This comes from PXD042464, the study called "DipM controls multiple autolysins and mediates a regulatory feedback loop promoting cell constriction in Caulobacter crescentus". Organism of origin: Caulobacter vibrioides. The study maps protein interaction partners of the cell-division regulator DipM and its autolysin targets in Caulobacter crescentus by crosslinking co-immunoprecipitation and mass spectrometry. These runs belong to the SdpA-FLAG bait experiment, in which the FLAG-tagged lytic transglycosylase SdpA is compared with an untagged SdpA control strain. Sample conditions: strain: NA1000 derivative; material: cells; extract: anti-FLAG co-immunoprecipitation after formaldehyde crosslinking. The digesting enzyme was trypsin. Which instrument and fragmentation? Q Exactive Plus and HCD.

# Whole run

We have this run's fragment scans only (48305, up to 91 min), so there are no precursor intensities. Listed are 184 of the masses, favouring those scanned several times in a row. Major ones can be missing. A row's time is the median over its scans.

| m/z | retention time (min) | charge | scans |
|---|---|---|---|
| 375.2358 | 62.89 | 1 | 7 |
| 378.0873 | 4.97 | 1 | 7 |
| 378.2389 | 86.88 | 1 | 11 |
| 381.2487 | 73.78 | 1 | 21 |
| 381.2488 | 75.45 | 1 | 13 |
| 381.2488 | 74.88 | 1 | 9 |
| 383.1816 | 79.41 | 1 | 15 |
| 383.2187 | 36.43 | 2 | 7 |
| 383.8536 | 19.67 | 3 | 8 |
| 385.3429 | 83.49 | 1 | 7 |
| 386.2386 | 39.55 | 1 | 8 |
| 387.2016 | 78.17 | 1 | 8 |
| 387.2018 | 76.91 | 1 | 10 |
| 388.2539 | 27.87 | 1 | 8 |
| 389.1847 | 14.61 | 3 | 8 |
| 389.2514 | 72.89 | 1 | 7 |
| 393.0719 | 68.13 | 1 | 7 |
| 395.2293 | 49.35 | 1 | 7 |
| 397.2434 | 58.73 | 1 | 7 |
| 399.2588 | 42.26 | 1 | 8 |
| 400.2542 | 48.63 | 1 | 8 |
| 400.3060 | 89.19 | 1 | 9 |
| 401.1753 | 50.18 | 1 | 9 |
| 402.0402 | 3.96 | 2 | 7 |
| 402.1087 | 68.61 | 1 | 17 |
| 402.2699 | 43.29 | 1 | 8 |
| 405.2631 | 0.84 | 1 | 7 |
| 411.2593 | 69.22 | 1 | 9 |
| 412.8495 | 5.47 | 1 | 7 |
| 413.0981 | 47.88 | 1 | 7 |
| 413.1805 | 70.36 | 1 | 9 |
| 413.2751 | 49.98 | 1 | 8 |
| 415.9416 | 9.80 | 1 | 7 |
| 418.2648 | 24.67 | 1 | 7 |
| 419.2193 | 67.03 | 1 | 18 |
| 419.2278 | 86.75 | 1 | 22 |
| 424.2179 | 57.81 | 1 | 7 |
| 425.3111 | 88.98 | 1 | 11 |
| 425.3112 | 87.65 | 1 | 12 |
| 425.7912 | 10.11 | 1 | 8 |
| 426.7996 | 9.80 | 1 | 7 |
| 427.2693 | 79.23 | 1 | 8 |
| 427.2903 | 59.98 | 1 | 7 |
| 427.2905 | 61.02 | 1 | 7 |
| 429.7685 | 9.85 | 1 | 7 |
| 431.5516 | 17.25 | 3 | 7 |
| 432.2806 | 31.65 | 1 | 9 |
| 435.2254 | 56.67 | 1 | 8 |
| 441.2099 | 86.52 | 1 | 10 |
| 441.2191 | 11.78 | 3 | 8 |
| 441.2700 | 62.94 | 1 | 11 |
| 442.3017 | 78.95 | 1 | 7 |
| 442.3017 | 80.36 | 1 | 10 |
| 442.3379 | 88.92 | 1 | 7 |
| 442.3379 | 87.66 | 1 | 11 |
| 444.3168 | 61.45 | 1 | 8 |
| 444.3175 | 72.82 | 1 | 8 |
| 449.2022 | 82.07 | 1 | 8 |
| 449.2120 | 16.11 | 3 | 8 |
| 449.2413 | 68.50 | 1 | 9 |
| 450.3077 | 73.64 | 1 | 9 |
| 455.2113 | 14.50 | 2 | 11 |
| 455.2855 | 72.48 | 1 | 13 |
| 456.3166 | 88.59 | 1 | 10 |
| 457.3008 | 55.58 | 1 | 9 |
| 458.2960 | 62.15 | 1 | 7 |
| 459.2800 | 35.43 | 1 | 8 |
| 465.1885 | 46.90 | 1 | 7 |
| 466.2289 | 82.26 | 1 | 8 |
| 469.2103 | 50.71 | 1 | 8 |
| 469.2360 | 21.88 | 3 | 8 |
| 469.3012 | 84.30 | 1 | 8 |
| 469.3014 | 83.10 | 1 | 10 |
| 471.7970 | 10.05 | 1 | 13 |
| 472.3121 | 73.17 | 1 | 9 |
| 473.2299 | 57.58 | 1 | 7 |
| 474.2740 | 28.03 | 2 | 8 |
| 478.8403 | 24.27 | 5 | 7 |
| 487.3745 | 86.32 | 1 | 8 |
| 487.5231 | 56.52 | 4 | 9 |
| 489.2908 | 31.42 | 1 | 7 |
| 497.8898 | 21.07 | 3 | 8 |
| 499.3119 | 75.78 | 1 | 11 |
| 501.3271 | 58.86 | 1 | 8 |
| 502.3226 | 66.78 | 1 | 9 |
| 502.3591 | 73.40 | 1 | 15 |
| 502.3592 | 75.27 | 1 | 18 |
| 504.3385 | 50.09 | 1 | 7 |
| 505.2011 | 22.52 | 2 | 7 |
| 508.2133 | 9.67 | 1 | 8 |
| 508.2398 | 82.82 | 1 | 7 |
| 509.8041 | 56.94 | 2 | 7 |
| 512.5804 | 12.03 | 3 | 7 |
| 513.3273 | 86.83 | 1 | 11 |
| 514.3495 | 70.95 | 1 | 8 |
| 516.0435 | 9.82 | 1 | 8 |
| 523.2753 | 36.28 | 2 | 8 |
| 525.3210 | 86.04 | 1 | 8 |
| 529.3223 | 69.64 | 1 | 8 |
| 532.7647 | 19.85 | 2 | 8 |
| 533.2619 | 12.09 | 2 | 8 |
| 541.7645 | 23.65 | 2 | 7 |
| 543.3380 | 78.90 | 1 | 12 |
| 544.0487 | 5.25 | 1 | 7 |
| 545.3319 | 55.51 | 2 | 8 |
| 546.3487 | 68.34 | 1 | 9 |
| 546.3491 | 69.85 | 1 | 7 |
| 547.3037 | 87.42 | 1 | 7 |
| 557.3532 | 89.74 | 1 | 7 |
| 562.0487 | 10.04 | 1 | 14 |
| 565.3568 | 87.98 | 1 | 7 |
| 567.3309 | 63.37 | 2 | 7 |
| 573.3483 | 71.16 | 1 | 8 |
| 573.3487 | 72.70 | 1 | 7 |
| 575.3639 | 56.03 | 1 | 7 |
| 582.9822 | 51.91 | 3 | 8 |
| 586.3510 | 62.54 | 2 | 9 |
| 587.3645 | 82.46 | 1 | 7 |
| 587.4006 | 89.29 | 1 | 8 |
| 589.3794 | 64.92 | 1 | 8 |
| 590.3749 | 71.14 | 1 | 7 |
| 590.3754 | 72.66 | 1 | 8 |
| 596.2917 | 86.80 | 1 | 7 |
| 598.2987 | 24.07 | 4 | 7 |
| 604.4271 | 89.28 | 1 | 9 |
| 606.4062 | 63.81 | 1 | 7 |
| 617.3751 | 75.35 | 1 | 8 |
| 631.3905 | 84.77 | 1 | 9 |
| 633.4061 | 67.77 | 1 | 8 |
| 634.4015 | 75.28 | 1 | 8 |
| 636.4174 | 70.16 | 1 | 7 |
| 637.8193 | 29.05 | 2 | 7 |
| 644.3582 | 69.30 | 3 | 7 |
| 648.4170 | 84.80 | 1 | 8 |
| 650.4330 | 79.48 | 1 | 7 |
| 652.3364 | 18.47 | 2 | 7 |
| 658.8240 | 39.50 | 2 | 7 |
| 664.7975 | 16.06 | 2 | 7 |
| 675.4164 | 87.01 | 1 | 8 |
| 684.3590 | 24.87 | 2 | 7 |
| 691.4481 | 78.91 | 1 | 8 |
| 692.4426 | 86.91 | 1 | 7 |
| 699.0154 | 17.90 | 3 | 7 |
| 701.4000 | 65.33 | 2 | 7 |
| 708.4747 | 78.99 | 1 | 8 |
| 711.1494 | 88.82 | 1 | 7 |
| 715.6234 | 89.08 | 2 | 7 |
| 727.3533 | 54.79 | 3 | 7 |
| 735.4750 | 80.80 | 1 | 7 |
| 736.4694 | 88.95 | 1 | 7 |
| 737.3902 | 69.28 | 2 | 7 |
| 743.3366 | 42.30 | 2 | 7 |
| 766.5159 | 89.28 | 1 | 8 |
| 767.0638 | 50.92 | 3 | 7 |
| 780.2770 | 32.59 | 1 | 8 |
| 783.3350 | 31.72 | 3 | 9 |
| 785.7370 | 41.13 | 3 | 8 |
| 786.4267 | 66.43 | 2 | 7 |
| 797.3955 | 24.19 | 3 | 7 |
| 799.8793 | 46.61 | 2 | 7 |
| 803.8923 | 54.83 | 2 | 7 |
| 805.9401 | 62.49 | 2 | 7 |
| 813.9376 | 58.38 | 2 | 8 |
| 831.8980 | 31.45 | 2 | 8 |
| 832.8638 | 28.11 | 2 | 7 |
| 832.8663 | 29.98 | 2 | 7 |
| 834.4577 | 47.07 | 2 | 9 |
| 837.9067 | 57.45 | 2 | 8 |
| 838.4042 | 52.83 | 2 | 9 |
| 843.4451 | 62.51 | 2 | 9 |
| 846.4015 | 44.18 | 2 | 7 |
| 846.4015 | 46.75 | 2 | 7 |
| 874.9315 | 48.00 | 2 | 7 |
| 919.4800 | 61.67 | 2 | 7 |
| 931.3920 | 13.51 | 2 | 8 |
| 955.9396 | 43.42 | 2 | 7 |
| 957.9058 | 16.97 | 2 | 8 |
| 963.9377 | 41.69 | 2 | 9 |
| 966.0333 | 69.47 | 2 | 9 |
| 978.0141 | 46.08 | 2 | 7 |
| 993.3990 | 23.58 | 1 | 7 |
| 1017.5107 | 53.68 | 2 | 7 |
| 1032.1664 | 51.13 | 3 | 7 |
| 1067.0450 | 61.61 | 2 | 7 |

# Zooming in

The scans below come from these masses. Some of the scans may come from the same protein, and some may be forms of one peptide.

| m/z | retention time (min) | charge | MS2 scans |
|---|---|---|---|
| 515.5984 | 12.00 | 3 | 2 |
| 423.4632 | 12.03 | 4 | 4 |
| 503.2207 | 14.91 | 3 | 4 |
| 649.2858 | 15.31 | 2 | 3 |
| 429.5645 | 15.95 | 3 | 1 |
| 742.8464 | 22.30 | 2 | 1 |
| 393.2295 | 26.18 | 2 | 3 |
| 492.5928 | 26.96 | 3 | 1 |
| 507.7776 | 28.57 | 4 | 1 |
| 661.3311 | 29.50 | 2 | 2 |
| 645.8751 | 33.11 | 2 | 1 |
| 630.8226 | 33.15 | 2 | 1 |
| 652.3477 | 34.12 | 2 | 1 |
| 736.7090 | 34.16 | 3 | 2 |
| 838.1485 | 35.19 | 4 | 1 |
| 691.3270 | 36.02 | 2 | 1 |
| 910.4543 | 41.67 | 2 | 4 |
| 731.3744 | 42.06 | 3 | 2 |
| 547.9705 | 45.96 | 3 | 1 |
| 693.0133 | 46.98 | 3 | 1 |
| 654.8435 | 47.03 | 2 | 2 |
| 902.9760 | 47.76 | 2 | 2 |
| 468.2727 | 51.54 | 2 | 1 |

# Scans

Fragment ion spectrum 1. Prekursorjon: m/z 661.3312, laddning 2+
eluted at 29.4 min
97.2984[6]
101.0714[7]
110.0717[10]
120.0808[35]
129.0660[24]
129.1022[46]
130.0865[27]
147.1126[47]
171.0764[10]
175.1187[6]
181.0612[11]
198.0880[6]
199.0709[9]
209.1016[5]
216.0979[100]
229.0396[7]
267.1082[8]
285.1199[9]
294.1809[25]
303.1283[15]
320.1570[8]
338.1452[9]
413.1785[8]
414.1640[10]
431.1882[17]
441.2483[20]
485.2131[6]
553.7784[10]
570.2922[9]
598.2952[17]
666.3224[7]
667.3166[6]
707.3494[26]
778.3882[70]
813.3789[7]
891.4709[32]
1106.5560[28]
Candidate: TNSQIAHEFFK (confidence 0.99)
Fragment matches: 101.0714 imm. Q, 110.0717 imm. H, 120.0808 imm. F, 129.1022 y1-18, 130.0865 y1-17, 147.1126 y1, 198.0880 b2-18, 199.0709 b2-17, 209.1016 internal AH, 216.0979 b2, 267.1082 internal HE, 285.1199 b3-18, 294.1809 y2, 303.1283 b3, 338.1452 internal AHE, 413.1785 b4-18, 414.1640 b4-17, 431.1882 b4, 441.2483 y3, 485.2131 internal AHEF, 553.7784 y9^2+, 570.2922 y4, 707.3494 y5, 778.3882 y6, 891.4709 y7, 1106.5560 y9

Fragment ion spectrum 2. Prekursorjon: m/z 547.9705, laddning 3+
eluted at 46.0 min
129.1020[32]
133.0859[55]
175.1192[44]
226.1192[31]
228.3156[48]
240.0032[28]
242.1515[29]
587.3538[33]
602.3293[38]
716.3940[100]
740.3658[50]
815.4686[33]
Candidate: AGKPFTPQVEALLDR (confidence 0.90)
Fragment matches: 175.1192 y1, 226.1192 internal PQ, 587.3538 y5, 602.3293 b6, 716.3940 y6, 815.4686 y7

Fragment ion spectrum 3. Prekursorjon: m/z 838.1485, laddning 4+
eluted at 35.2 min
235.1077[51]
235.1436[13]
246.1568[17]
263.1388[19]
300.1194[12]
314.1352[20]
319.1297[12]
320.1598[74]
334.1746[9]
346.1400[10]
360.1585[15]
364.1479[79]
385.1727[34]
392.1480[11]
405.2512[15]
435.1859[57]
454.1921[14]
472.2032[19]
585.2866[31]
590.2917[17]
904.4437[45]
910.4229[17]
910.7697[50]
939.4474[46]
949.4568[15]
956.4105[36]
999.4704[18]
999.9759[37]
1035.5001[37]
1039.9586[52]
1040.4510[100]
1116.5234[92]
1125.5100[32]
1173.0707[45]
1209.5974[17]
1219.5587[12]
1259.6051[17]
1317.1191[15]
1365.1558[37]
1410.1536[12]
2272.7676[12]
Candidate: AEYAVSPDTAIYATATGNKKDYDTNVATQDR (confidence 0.90)
Fragment matches: 300.1194 internal SPD, 314.1352 internal PDT, 334.1746 internal YAV, 346.1400 b3-18, 364.1479 b3, 385.1727 internal PDTA, 435.1859 b4, 590.2917 y5, 904.4437 y8, 910.4229 y25^3+, 939.4474 y26^3+, 999.4704 y18^2+, 999.9759 y18^2+ 13C, 1116.5234 y20^2+, 1173.0707 y21^2+, 1365.1558 y25^2+

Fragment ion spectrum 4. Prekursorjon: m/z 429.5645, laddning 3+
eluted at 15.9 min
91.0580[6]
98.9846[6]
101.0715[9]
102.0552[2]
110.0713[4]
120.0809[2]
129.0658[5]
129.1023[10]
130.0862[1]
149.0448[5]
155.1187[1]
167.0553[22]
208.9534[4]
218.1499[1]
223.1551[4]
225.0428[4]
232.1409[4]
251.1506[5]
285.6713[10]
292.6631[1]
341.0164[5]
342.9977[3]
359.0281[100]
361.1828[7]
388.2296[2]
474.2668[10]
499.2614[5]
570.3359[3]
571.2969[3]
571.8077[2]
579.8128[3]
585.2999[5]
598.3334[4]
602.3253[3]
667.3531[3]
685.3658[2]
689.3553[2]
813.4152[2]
Candidate: GAVRDVSQIERG (confidence 0.99)
Fragment matches: 101.0715 a2, 102.0552 imm. E, 129.0658 b2, 232.1409 y2, 292.6631 y5-18^2+, 361.1828 y3, 474.2668 y4, 499.2614 b5, 570.3359 a6, 571.2969 y10-17^2+, 579.8128 y10^2+, 585.2999 y5-17, 598.3334 b6, 602.3253 y5, 667.3531 b7-18, 685.3658 b7, 689.3553 y6, 813.4152 b8

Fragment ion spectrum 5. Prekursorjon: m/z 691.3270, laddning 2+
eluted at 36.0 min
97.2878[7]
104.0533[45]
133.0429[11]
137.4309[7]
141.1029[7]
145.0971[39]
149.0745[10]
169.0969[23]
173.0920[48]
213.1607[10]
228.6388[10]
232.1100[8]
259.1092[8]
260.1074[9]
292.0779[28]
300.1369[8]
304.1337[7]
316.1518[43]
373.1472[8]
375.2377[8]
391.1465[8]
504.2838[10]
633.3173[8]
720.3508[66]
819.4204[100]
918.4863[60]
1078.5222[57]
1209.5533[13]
Candidate: TAMC(+57.02)VVSEELSR (confidence 0.99)
Fragment matches: 104.0533 imm. M, 133.0429 imm. C(cam), 145.0971 a2, 173.0920 b2, 232.1100 internal C(+57.02)V-28, 260.1074 internal C(+57.02)V, 292.0779 internal MC(+57.02), 304.1337 b3, 316.1518 internal VSE, 375.2377 y3, 391.1465 internal MC(+57.02)V, 504.2838 y4, 633.3173 y5, 720.3508 y6, 819.4204 y7, 918.4863 y8, 1078.5222 y9, 1209.5533 y10

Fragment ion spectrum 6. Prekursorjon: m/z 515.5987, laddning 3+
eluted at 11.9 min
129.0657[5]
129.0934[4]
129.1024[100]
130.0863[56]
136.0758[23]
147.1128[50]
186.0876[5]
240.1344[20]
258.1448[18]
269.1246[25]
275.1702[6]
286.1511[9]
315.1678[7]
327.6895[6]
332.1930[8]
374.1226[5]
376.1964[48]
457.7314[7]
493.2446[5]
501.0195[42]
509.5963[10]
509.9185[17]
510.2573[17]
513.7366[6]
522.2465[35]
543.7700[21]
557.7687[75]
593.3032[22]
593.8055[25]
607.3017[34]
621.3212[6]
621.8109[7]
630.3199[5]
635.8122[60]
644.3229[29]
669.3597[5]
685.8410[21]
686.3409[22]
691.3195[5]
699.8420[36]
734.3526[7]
Candidate: ERPRPDYEAVGQK (confidence 0.99)
Fragment matches: 129.1024 y1-18, 130.0863 y1-17, 136.0758 imm. Y, 147.1128 y1, 186.0876 internal GQ, 258.1448 y2-17, 269.1246 b2-17, 275.1702 y2, 286.1511 b2, 315.1678 y3-17, 332.1930 y3, 376.1964 b6^2+, 457.7314 b7^2+, 509.5963 precursor-18^3+, 509.9185 precursor-17^3+, 510.2573 precursor-17^3+ 13C, 513.7366 b8-17^2+, 522.2465 b8^2+, 557.7687 b9^2+, 607.3017 b10^2+, 621.3212 y11-18^2+, 621.8109 y11-17^2+, 630.3199 y11^2+, 635.8122 b11^2+, 699.8420 b12^2+, 734.3526 b6-17

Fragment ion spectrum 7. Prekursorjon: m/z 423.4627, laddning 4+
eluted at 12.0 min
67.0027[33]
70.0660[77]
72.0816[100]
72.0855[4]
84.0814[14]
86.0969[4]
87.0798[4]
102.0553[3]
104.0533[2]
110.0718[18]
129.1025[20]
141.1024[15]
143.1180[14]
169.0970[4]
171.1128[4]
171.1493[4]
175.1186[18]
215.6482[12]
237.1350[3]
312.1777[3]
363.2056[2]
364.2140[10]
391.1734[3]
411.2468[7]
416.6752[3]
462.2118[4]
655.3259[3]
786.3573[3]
Candidate: VAPAKSDVHMEDVHR (confidence 0.99)
Fragment matches: 70.0660 imm. P, 72.0816 imm. V, 84.0814 imm. K-17, 102.0553 imm. E, 104.0533 imm. M, 110.0718 imm. H, 141.1024 internal AP-28, 143.1180 a2, 169.0970 internal AP, 171.1128 b2, 175.1186 y1, 237.1350 internal VH, 312.1777 y2, 411.2468 y3, 462.2118 y7^2+, 786.3573 y6

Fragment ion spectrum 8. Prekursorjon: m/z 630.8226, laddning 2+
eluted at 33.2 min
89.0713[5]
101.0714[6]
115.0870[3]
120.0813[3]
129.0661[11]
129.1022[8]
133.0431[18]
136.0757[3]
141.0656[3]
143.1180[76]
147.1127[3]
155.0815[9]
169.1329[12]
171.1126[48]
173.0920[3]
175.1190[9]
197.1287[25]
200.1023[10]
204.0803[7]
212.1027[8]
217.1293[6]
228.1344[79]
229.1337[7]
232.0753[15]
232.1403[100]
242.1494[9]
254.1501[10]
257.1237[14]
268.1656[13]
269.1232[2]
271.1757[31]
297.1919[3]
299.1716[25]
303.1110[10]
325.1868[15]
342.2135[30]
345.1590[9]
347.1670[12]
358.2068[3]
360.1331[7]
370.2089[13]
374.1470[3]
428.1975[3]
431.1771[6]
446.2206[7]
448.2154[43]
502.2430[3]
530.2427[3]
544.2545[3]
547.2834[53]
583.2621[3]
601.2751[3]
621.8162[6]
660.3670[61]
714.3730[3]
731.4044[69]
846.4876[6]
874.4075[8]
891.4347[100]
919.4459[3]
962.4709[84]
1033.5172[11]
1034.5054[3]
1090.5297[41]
Candidate: GLGAAC(+57.02)ALVTDGR (confidence 0.99)
Fragment matches: 101.0714 internal GA-28, 129.0661 internal GA, 133.0431 imm. C(cam), 143.1180 a2, 171.1126 b2, 175.1190 y1, 200.1023 internal GAA, 204.0803 internal AC(+57.02)-28, 228.1344 b3, 232.0753 internal AC(+57.02), 232.1403 y2, 242.1494 internal LGA, 271.1757 a4, 299.1716 b4, 303.1110 internal AAC(+57.02), 342.2135 a5, 345.1590 internal C(+57.02)AL, 347.1670 y3, 360.1331 internal GAAC(+57.02), 370.2089 b5, 374.1470 internal AAC(+57.02)A, 446.2206 y8^2+, 448.2154 y4, 502.2430 a6, 530.2427 b6, 547.2834 y5, 583.2621 b7-18, 601.2751 b7, 621.8162 precursor-18^2+, 660.3670 y6, 731.4044 y7, 874.4075 y8-17, 891.4347 y8, 962.4709 y9, 1033.5172 y10, 1090.5297 y11

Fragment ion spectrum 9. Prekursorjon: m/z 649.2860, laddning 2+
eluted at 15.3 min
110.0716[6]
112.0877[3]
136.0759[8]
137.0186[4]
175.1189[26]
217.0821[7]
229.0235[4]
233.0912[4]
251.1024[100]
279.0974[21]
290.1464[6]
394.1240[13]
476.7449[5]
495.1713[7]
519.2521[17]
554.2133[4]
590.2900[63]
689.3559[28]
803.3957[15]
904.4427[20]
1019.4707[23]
Candidate: DYDTNVATQDR (confidence 0.99)
Fragment matches: 112.0877 imm. R-17, 136.0759 imm. Y, 175.1189 y1, 217.0821 internal DT, 251.1024 a2, 279.0974 b2, 290.1464 y2, 394.1240 b3, 495.1713 b4, 519.2521 y4, 590.2900 y5, 689.3559 y6, 803.3957 y7, 904.4427 y8, 1019.4707 y9

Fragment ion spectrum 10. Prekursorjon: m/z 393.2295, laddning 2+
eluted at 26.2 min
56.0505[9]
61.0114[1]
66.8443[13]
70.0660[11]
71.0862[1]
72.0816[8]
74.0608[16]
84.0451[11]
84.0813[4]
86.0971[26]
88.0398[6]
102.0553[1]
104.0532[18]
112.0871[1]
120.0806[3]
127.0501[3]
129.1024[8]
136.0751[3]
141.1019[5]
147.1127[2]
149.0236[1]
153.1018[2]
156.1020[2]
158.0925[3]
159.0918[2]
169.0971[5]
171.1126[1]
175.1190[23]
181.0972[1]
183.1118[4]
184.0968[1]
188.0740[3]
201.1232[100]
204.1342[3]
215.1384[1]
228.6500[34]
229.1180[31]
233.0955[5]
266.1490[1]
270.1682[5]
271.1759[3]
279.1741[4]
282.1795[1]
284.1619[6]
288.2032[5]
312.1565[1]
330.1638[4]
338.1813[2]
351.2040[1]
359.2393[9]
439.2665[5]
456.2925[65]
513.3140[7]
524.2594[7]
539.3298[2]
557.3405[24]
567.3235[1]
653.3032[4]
Candidate: DLTPALR (confidence 0.99)
Fragment matches: 70.0660 imm. P, 74.0608 imm. T, 86.0971 imm. L/I, 88.0398 a1, 112.0871 imm. R-17, 141.1019 internal PA-28, 158.0925 y1-17, 169.0971 internal PA, 175.1190 y1, 201.1232 a2, 215.1384 internal LT, 228.6500 y4^2+, 229.1180 b2, 270.1682 y5-18^2+, 271.1759 y2-17, 279.1741 y5^2+, 282.1795 internal PAL, 288.2032 y2, 312.1565 b3-18, 330.1638 b3, 359.2393 y3, 439.2665 y4-17, 456.2925 y4, 539.3298 y5-18, 557.3405 y5

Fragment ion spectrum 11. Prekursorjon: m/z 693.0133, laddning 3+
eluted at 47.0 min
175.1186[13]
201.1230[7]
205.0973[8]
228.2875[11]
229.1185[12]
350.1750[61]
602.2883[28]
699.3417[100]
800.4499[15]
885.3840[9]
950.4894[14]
Candidate: LGFFKEVEIEDAPGSAPDR (confidence 0.60)
Fragment matches: 175.1186 y1, 201.1230 internal EV-28, 205.0973 internal GF, 229.1185 internal EV, 350.1750 y7^2+, 602.2883 y6, 699.3417 y7, 950.4894 b8

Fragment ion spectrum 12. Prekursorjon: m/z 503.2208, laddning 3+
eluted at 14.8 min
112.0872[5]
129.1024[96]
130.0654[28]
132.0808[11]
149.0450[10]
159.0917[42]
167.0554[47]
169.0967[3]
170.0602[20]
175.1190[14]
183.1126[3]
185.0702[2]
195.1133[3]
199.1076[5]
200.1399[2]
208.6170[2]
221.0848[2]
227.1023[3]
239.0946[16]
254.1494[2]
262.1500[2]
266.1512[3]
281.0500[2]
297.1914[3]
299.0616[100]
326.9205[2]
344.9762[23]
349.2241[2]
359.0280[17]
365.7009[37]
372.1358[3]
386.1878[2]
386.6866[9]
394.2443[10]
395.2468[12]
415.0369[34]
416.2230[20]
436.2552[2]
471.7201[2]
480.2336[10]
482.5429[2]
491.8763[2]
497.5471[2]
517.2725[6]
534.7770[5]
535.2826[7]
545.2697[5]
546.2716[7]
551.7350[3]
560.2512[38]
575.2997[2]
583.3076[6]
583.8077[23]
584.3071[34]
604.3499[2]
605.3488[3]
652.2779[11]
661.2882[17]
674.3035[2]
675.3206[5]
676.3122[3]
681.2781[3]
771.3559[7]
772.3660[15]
Candidate: not identified

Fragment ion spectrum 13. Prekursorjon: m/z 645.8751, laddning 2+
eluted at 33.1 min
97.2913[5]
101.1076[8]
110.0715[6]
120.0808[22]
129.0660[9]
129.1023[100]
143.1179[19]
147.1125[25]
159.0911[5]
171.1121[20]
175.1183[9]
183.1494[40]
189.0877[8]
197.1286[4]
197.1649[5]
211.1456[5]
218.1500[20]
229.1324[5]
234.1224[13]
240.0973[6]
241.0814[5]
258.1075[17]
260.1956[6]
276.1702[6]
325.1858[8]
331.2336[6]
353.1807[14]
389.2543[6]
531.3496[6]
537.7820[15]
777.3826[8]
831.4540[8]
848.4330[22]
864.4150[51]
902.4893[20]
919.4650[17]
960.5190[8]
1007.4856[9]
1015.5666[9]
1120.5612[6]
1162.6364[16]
Candidate: KFIANADSILAK (confidence 0.99)
Fragment matches: 101.1076 a1, 120.0808 imm. F, 129.1023 y1-18, 147.1125 y1, 218.1500 y2, 276.1702 b2, 331.2336 y3, 389.2543 b3, 531.3496 y5, 831.4540 y8, 902.4893 y9, 960.5190 b9, 1015.5666 y10, 1162.6364 y11

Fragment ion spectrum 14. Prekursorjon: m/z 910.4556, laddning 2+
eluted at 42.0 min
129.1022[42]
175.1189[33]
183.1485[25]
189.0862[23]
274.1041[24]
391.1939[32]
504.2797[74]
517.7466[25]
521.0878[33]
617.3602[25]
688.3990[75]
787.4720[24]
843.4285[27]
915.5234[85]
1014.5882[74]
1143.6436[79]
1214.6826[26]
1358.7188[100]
Candidate: STGDTGSAEVQVAILSER (confidence 0.99)
Fragment matches: 175.1189 y1, 189.0862 b2, 274.1041 internal TGD, 391.1939 y3, 504.2797 y4, 617.3602 y5, 688.3990 y6, 787.4720 y7, 915.5234 y8, 1014.5882 y9, 1143.6436 y10, 1214.6826 y11, 1358.7188 y13

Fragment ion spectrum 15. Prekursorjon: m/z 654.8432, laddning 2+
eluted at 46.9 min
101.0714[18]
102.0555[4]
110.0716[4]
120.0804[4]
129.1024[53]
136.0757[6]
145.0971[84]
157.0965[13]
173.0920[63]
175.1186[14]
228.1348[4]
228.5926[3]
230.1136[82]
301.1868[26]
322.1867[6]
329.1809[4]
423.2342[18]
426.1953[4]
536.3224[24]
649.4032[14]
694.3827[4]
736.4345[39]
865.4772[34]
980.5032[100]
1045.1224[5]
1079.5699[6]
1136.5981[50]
Candidate: TAGVDESILTFR (confidence 0.99)
Fragment matches: 102.0555 imm. E, 120.0804 imm. F, 129.1024 internal GV-28, 145.0971 a2, 157.0965 internal GV, 173.0920 b2, 175.1186 y1, 228.1348 internal AGV, 230.1136 b3, 301.1868 a4, 322.1867 y2, 329.1809 b4, 423.2342 y3, 426.1953 b5-18, 536.3224 y4, 649.4032 y5, 736.4345 y6, 865.4772 y7, 980.5032 y8, 1079.5699 y9, 1136.5981 y10

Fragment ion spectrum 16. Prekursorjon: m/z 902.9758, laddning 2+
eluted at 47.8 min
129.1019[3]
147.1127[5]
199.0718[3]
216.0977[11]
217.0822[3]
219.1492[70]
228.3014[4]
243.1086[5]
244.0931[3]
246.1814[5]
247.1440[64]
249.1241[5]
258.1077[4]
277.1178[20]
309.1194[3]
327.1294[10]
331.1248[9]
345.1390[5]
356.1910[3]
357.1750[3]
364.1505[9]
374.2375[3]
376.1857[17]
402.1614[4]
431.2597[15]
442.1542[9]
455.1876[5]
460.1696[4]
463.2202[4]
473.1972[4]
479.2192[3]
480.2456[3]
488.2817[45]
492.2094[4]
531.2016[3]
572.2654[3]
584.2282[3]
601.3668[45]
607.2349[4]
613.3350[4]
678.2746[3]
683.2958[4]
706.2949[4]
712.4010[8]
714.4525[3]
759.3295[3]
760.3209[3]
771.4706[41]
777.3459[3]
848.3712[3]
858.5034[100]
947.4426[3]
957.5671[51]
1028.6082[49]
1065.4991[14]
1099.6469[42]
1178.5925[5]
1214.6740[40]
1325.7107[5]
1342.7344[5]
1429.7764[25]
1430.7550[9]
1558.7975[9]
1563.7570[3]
Candidate: VFESQDAAVSGILGGQVK (confidence 0.99)
Fragment matches: 129.1019 y1-18, 147.1127 y1, 199.0718 internal ES-18, 216.0977 internal SQ, 217.0822 internal ES, 219.1492 a2, 243.1086 internal GGQ, 244.0931 internal QD, 246.1814 y2, 247.1440 b2, 249.1241 internal FE-28, 258.1077 internal DAA, 277.1178 internal FE, 327.1294 internal ESQ-18, 331.1248 internal SQD, 345.1390 internal ESQ, 356.1910 internal LGGQ, 357.1750 internal DAAV, 364.1505 internal FES, 374.2375 y3, 376.1857 b3, 402.1614 internal SQDA, 431.2597 y4, 460.1696 internal ESQD, 463.2202 b4, 488.2817 y5, 492.2094 internal FESQ, 601.3668 y6, 706.2949 b6, 714.4525 y7, 759.3295 b7-18, 760.3209 b7-17, 771.4706 y8, 777.3459 b7, 848.3712 b8, 858.5034 y9, 947.4426 b9, 957.5671 y10, 1028.6082 y11, 1099.6469 y12, 1214.6740 y13, 1325.7107 y14-17, 1342.7344 y14, 1429.7764 y15, 1558.7975 y16

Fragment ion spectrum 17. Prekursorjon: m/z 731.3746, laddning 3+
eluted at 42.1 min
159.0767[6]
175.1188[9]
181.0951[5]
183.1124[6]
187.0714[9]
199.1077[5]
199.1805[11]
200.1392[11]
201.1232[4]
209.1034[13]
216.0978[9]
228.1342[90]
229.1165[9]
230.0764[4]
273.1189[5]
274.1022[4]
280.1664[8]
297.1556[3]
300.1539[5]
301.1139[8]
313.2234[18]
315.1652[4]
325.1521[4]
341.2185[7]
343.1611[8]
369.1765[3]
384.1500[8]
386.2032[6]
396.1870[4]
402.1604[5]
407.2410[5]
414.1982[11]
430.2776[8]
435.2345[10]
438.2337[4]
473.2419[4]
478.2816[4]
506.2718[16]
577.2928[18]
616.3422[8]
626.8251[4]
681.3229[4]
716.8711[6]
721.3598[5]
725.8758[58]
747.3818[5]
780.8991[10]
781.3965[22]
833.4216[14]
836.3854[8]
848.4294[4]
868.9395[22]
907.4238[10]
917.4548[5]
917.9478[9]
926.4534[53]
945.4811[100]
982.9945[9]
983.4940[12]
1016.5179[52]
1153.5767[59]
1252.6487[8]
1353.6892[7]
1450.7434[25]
Candidate: GGLIDASQPTVHAPTMGEALAR (confidence 0.99)
Fragment matches: 159.0767 internal AS, 175.1188 y1, 181.0951 internal PT-18, 183.1124 internal TV-18, 187.0714 internal DA, 199.1077 internal PT, 200.1392 a3, 201.1232 internal TV, 209.1034 internal HA, 216.0978 internal SQ, 228.1342 b3, 229.1165 internal ID, 274.1022 internal DAS, 280.1664 y5^2+, 300.1539 internal IDA, 313.2234 a4, 341.2185 b4, 402.1604 internal DASQ, 414.1982 internal SQPT, 430.2776 y4, 435.2345 internal PTVH, 438.2337 b5-18, 473.2419 y9^2+, 506.2718 internal PTVHA, 577.2928 y11^2+, 616.3422 y6, 626.8251 y12^2+, 716.8711 y14-18^2+, 725.8758 y14^2+, 747.3818 y7, 780.8991 y15-18^2+, 781.3965 y15-17^2+, 833.4216 y16^2+, 848.4294 y8, 868.9395 y17^2+, 917.9478 y18-17^2+, 926.4534 y18^2+, 945.4811 y9, 982.9945 y19^2+, 983.4940 y19^2+ 13C, 1016.5179 y10, 1153.5767 y11, 1252.6487 y12, 1353.6892 y13, 1450.7434 y14

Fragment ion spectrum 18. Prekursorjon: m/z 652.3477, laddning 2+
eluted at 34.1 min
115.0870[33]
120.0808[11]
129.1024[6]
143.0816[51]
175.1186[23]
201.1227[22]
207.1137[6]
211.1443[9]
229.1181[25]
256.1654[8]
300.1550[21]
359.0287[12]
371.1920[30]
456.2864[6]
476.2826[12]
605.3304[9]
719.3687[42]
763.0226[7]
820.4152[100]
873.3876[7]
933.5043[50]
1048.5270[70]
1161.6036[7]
Candidate: AALDLTNETSIR (confidence 0.99)
Fragment matches: 115.0870 a2, 143.0816 b2, 175.1186 y1, 201.1227 internal SI, 229.1181 internal LD, 256.1654 b3, 300.1550 internal ALD, 371.1920 b4, 476.2826 y4, 605.3304 y5, 719.3687 y6, 820.4152 y7, 933.5043 y8, 1048.5270 y9, 1161.6036 y10

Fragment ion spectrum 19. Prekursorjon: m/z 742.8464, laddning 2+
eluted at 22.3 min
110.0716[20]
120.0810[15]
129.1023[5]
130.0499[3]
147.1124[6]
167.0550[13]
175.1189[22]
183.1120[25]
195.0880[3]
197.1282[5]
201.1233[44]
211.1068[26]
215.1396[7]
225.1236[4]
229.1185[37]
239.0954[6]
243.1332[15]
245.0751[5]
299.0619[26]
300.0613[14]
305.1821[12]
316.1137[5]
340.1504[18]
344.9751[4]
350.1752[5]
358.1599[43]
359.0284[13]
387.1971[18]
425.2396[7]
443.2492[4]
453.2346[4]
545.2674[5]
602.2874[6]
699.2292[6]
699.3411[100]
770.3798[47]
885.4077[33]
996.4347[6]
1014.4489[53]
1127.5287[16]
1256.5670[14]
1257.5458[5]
Candidate: EVEIEDAPGSAPDR (confidence 0.99)
Fragment matches: 175.1189 y1, 201.1233 a2, 211.1068 b2-18, 215.1396 internal EI-28, 225.1236 internal EI-18, 229.1185 b2, 243.1332 internal EI, 245.0751 internal ED, 316.1137 internal EDA, 340.1504 b3-18, 350.1752 y7^2+, 358.1599 b3, 387.1971 y3, 453.2346 b4-18, 545.2674 y5, 602.2874 y6, 699.3411 y7, 770.3798 y8, 885.4077 y9, 996.4347 y10-18, 1014.4489 y10, 1127.5287 y11, 1256.5670 y12

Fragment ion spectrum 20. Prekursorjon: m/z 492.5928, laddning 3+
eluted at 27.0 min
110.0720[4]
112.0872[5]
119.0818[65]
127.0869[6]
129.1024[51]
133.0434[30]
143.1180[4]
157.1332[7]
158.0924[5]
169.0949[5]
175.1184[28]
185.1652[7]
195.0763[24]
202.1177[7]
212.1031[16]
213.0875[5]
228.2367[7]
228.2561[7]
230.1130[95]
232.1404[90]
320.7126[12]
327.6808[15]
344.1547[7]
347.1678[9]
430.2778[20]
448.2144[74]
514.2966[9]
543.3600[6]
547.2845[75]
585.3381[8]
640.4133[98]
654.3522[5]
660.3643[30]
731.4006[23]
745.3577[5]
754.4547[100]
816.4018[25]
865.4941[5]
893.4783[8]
Compared with scan 8, this peptide measures about 215.13 Da heavier. Recurring here: scan 8's y1, y2, y3, y4, y5, y6 and y7. Moved by the same mass: scan 8's b4 to 514.2966 (b6 here), b5 to 585.3381 (b7 here), b6 to 745.3577 (b8 here), b7 to 816.4018 (b9 here).
Candidate: SKGLGAAC(+57.02)ALVTDGR (confidence 0.99)
Fragment matches: 112.0872 imm. R-17, 133.0434 imm. C(cam), 158.0924 y1-17, 175.1184 y1, 232.1404 y2, 347.1678 y3, 448.2144 y4, 514.2966 b6, 547.2845 y5, 585.3381 b7, 660.3643 y6, 731.4006 y7, 745.3577 b8, 816.4018 b9
Another precursor seems to contribute: TQNPLGVVR (2+), giving 230.1130 b2, 344.1547 b3, 430.2778 y4, 543.3600 y5, 640.4133 y6, 754.4547 y7

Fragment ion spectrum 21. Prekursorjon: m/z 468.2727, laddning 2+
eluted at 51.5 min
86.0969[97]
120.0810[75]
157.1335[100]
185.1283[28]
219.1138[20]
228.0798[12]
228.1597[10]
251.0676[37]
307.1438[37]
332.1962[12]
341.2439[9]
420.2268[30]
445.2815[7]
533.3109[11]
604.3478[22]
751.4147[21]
Candidate: ALFAILC(+57.02)K (confidence 0.99)
Fragment matches: 86.0969 imm. L/I, 120.0810 imm. F, 157.1335 a2, 185.1283 b2, 219.1138 internal FA, 307.1438 y2, 332.1962 b3, 420.2268 y3, 445.2815 internal LFAI, 533.3109 y4, 604.3478 y5, 751.4147 y6

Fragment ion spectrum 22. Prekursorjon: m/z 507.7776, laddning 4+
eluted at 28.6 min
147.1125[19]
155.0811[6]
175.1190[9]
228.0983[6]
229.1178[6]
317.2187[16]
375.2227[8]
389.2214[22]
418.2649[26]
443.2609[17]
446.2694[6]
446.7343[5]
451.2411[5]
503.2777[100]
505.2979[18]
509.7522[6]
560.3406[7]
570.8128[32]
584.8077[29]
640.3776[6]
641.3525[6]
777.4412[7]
Candidate: LATRPTHLDYLNQSTGLK (confidence 0.99)
Fragment matches: 147.1125 y1, 229.1178 internal LD, 317.2187 y3, 389.2214 b7^2+, 418.2649 y4, 503.2777 b9^2+, 505.2979 y5, 584.8077 b10^2+, 640.3776 b6, 641.3525 b11^2+, 777.4412 b7

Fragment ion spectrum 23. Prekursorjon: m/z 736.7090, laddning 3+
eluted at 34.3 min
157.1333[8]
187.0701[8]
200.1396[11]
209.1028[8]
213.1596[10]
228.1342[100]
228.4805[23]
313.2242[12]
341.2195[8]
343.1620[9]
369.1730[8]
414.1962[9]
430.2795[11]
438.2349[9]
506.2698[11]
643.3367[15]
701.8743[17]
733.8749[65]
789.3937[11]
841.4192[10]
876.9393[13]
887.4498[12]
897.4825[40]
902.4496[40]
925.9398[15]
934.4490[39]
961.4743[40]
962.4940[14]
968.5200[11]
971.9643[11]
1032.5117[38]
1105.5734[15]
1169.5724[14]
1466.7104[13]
Against scan 17, this peptide measures about 16.00 Da heavier. Recurring here: that scan's b3, b4 and y4. Moved by the same mass, divided by the ion's charge: that scan's y9 to 961.4743, y10 to 1032.5117, y11 to 1169.5724, y14^2+ to 733.8749, y16^2+ to 841.4192.
Candidate: GGLIDASQPTVHAPTM(+15.99)GEALAR (confidence 0.90)
Fragment matches: 187.0701 internal DA, 200.1396 a3, 209.1028 internal HA, 228.1342 b3, 313.2242 a4, 341.2195 b4, 414.1962 internal SQPT, 430.2795 y4, 438.2349 b5-18, 506.2698 internal PTVHA, 701.8743 y14-64^2+, 733.8749 y14^2+, 789.3937 y15-17^2+, 841.4192 y16^2+, 876.9393 y17^2+, 897.4825 y9-64, 902.4496 y18-64^2+, 925.9398 y18-17^2+, 934.4490 y18^2+, 961.4743 y9, 968.5200 y10-64, 1032.5117 y10, 1105.5734 y11-64, 1169.5724 y11

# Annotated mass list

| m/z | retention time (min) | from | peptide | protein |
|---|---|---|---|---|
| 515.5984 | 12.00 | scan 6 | ERPRPDYEAVGQK | Beta-barrel porin type 2 (A0A0H3C3X1) |
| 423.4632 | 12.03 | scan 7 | VAPAKSDVHMEDVHR | ilvD |
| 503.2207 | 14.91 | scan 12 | unknown | - |
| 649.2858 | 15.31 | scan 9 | DYDTNVATQDR | Beta-barrel porin type 2 (A0A0H3C3X1) |
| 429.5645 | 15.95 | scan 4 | GAVRDVSQIERG | ilvD |
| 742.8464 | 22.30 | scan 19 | EVEIEDAPGSAPDR | bamA |
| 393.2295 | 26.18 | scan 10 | DLTPALR | ilvD |
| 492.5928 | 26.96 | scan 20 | SKGLGAAC(+57.02)ALVTDGR | ilvD |
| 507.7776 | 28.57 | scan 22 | LATRPTHLDYLNQSTGLK | YciI-like protein (A0A0H3C3P4) |
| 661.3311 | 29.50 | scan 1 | TNSQIAHEFFK | ilvD |
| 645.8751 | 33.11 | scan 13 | KFIANADSILAK | Aminotransferase (A0A0H3C7C8) |
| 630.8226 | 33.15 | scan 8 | GLGAAC(+57.02)ALVTDGR | ilvD |
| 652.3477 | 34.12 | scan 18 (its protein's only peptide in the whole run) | AALDLTNETSIR | dTDP-4-dehydrorhamnose reductase (A0A0H3C6R2) (rests on one peptide) |
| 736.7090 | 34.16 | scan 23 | GGLIDASQPTVHAPTM(+15.99)GEALAR | ilvD |
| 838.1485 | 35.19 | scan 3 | AEYAVSPDTAIYATATGNKKDYDTNVATQDR | Beta-barrel porin type 2 (A0A0H3C3X1) |
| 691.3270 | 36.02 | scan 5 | TAMC(+57.02)VVSEELSR | Acyl-CoA dehydrogenase (A0A0H3CAZ0) |
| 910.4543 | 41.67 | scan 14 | STGDTGSAEVQVAILSER | rpsO |
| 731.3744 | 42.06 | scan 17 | GGLIDASQPTVHAPTMGEALAR | ilvD |
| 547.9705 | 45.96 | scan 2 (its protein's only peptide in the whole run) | AGKPFTPQVEALLDR | NTF2 superfamily protein (A0A0H3ICS7) (rests on one peptide) |
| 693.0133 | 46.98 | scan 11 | LGFFKEVEIEDAPGSAPDR (uncertain) | bamA, if the peptide is right |
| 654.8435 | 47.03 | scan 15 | TAGVDESILTFR | ilvD |
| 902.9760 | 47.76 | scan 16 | VFESQDAAVSGILGGQVK | ilvD |
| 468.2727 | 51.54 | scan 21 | ALFAILC(+57.02)K | YciI-like protein (A0A0H3C3P4) |

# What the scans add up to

- Scans 1, 4, 7, 8, 10, 15, 16, 17, 20 and 23: 9 peptides of Dihydroxy-acid dehydratase (ilvD, B8H367). These scans cover residues 314-328, 342-363, 369-379, 438-449, 454-471, 501-515, 588-594 and 606-617 of its 617 residues.
- Scans 3, 6 and 9: 3 peptides of Beta-barrel porin type 2 (CCNA_00162, A0A0H3C3X1). These scans cover residues 40-52 and 225-255 of its 422 residues.
- Scans 21 and 22: 2 peptides of YciI-like protein (CCNA_00067, A0A0H3C3P4). These scans cover residues 2-9 and 19-36 of its 93 residues.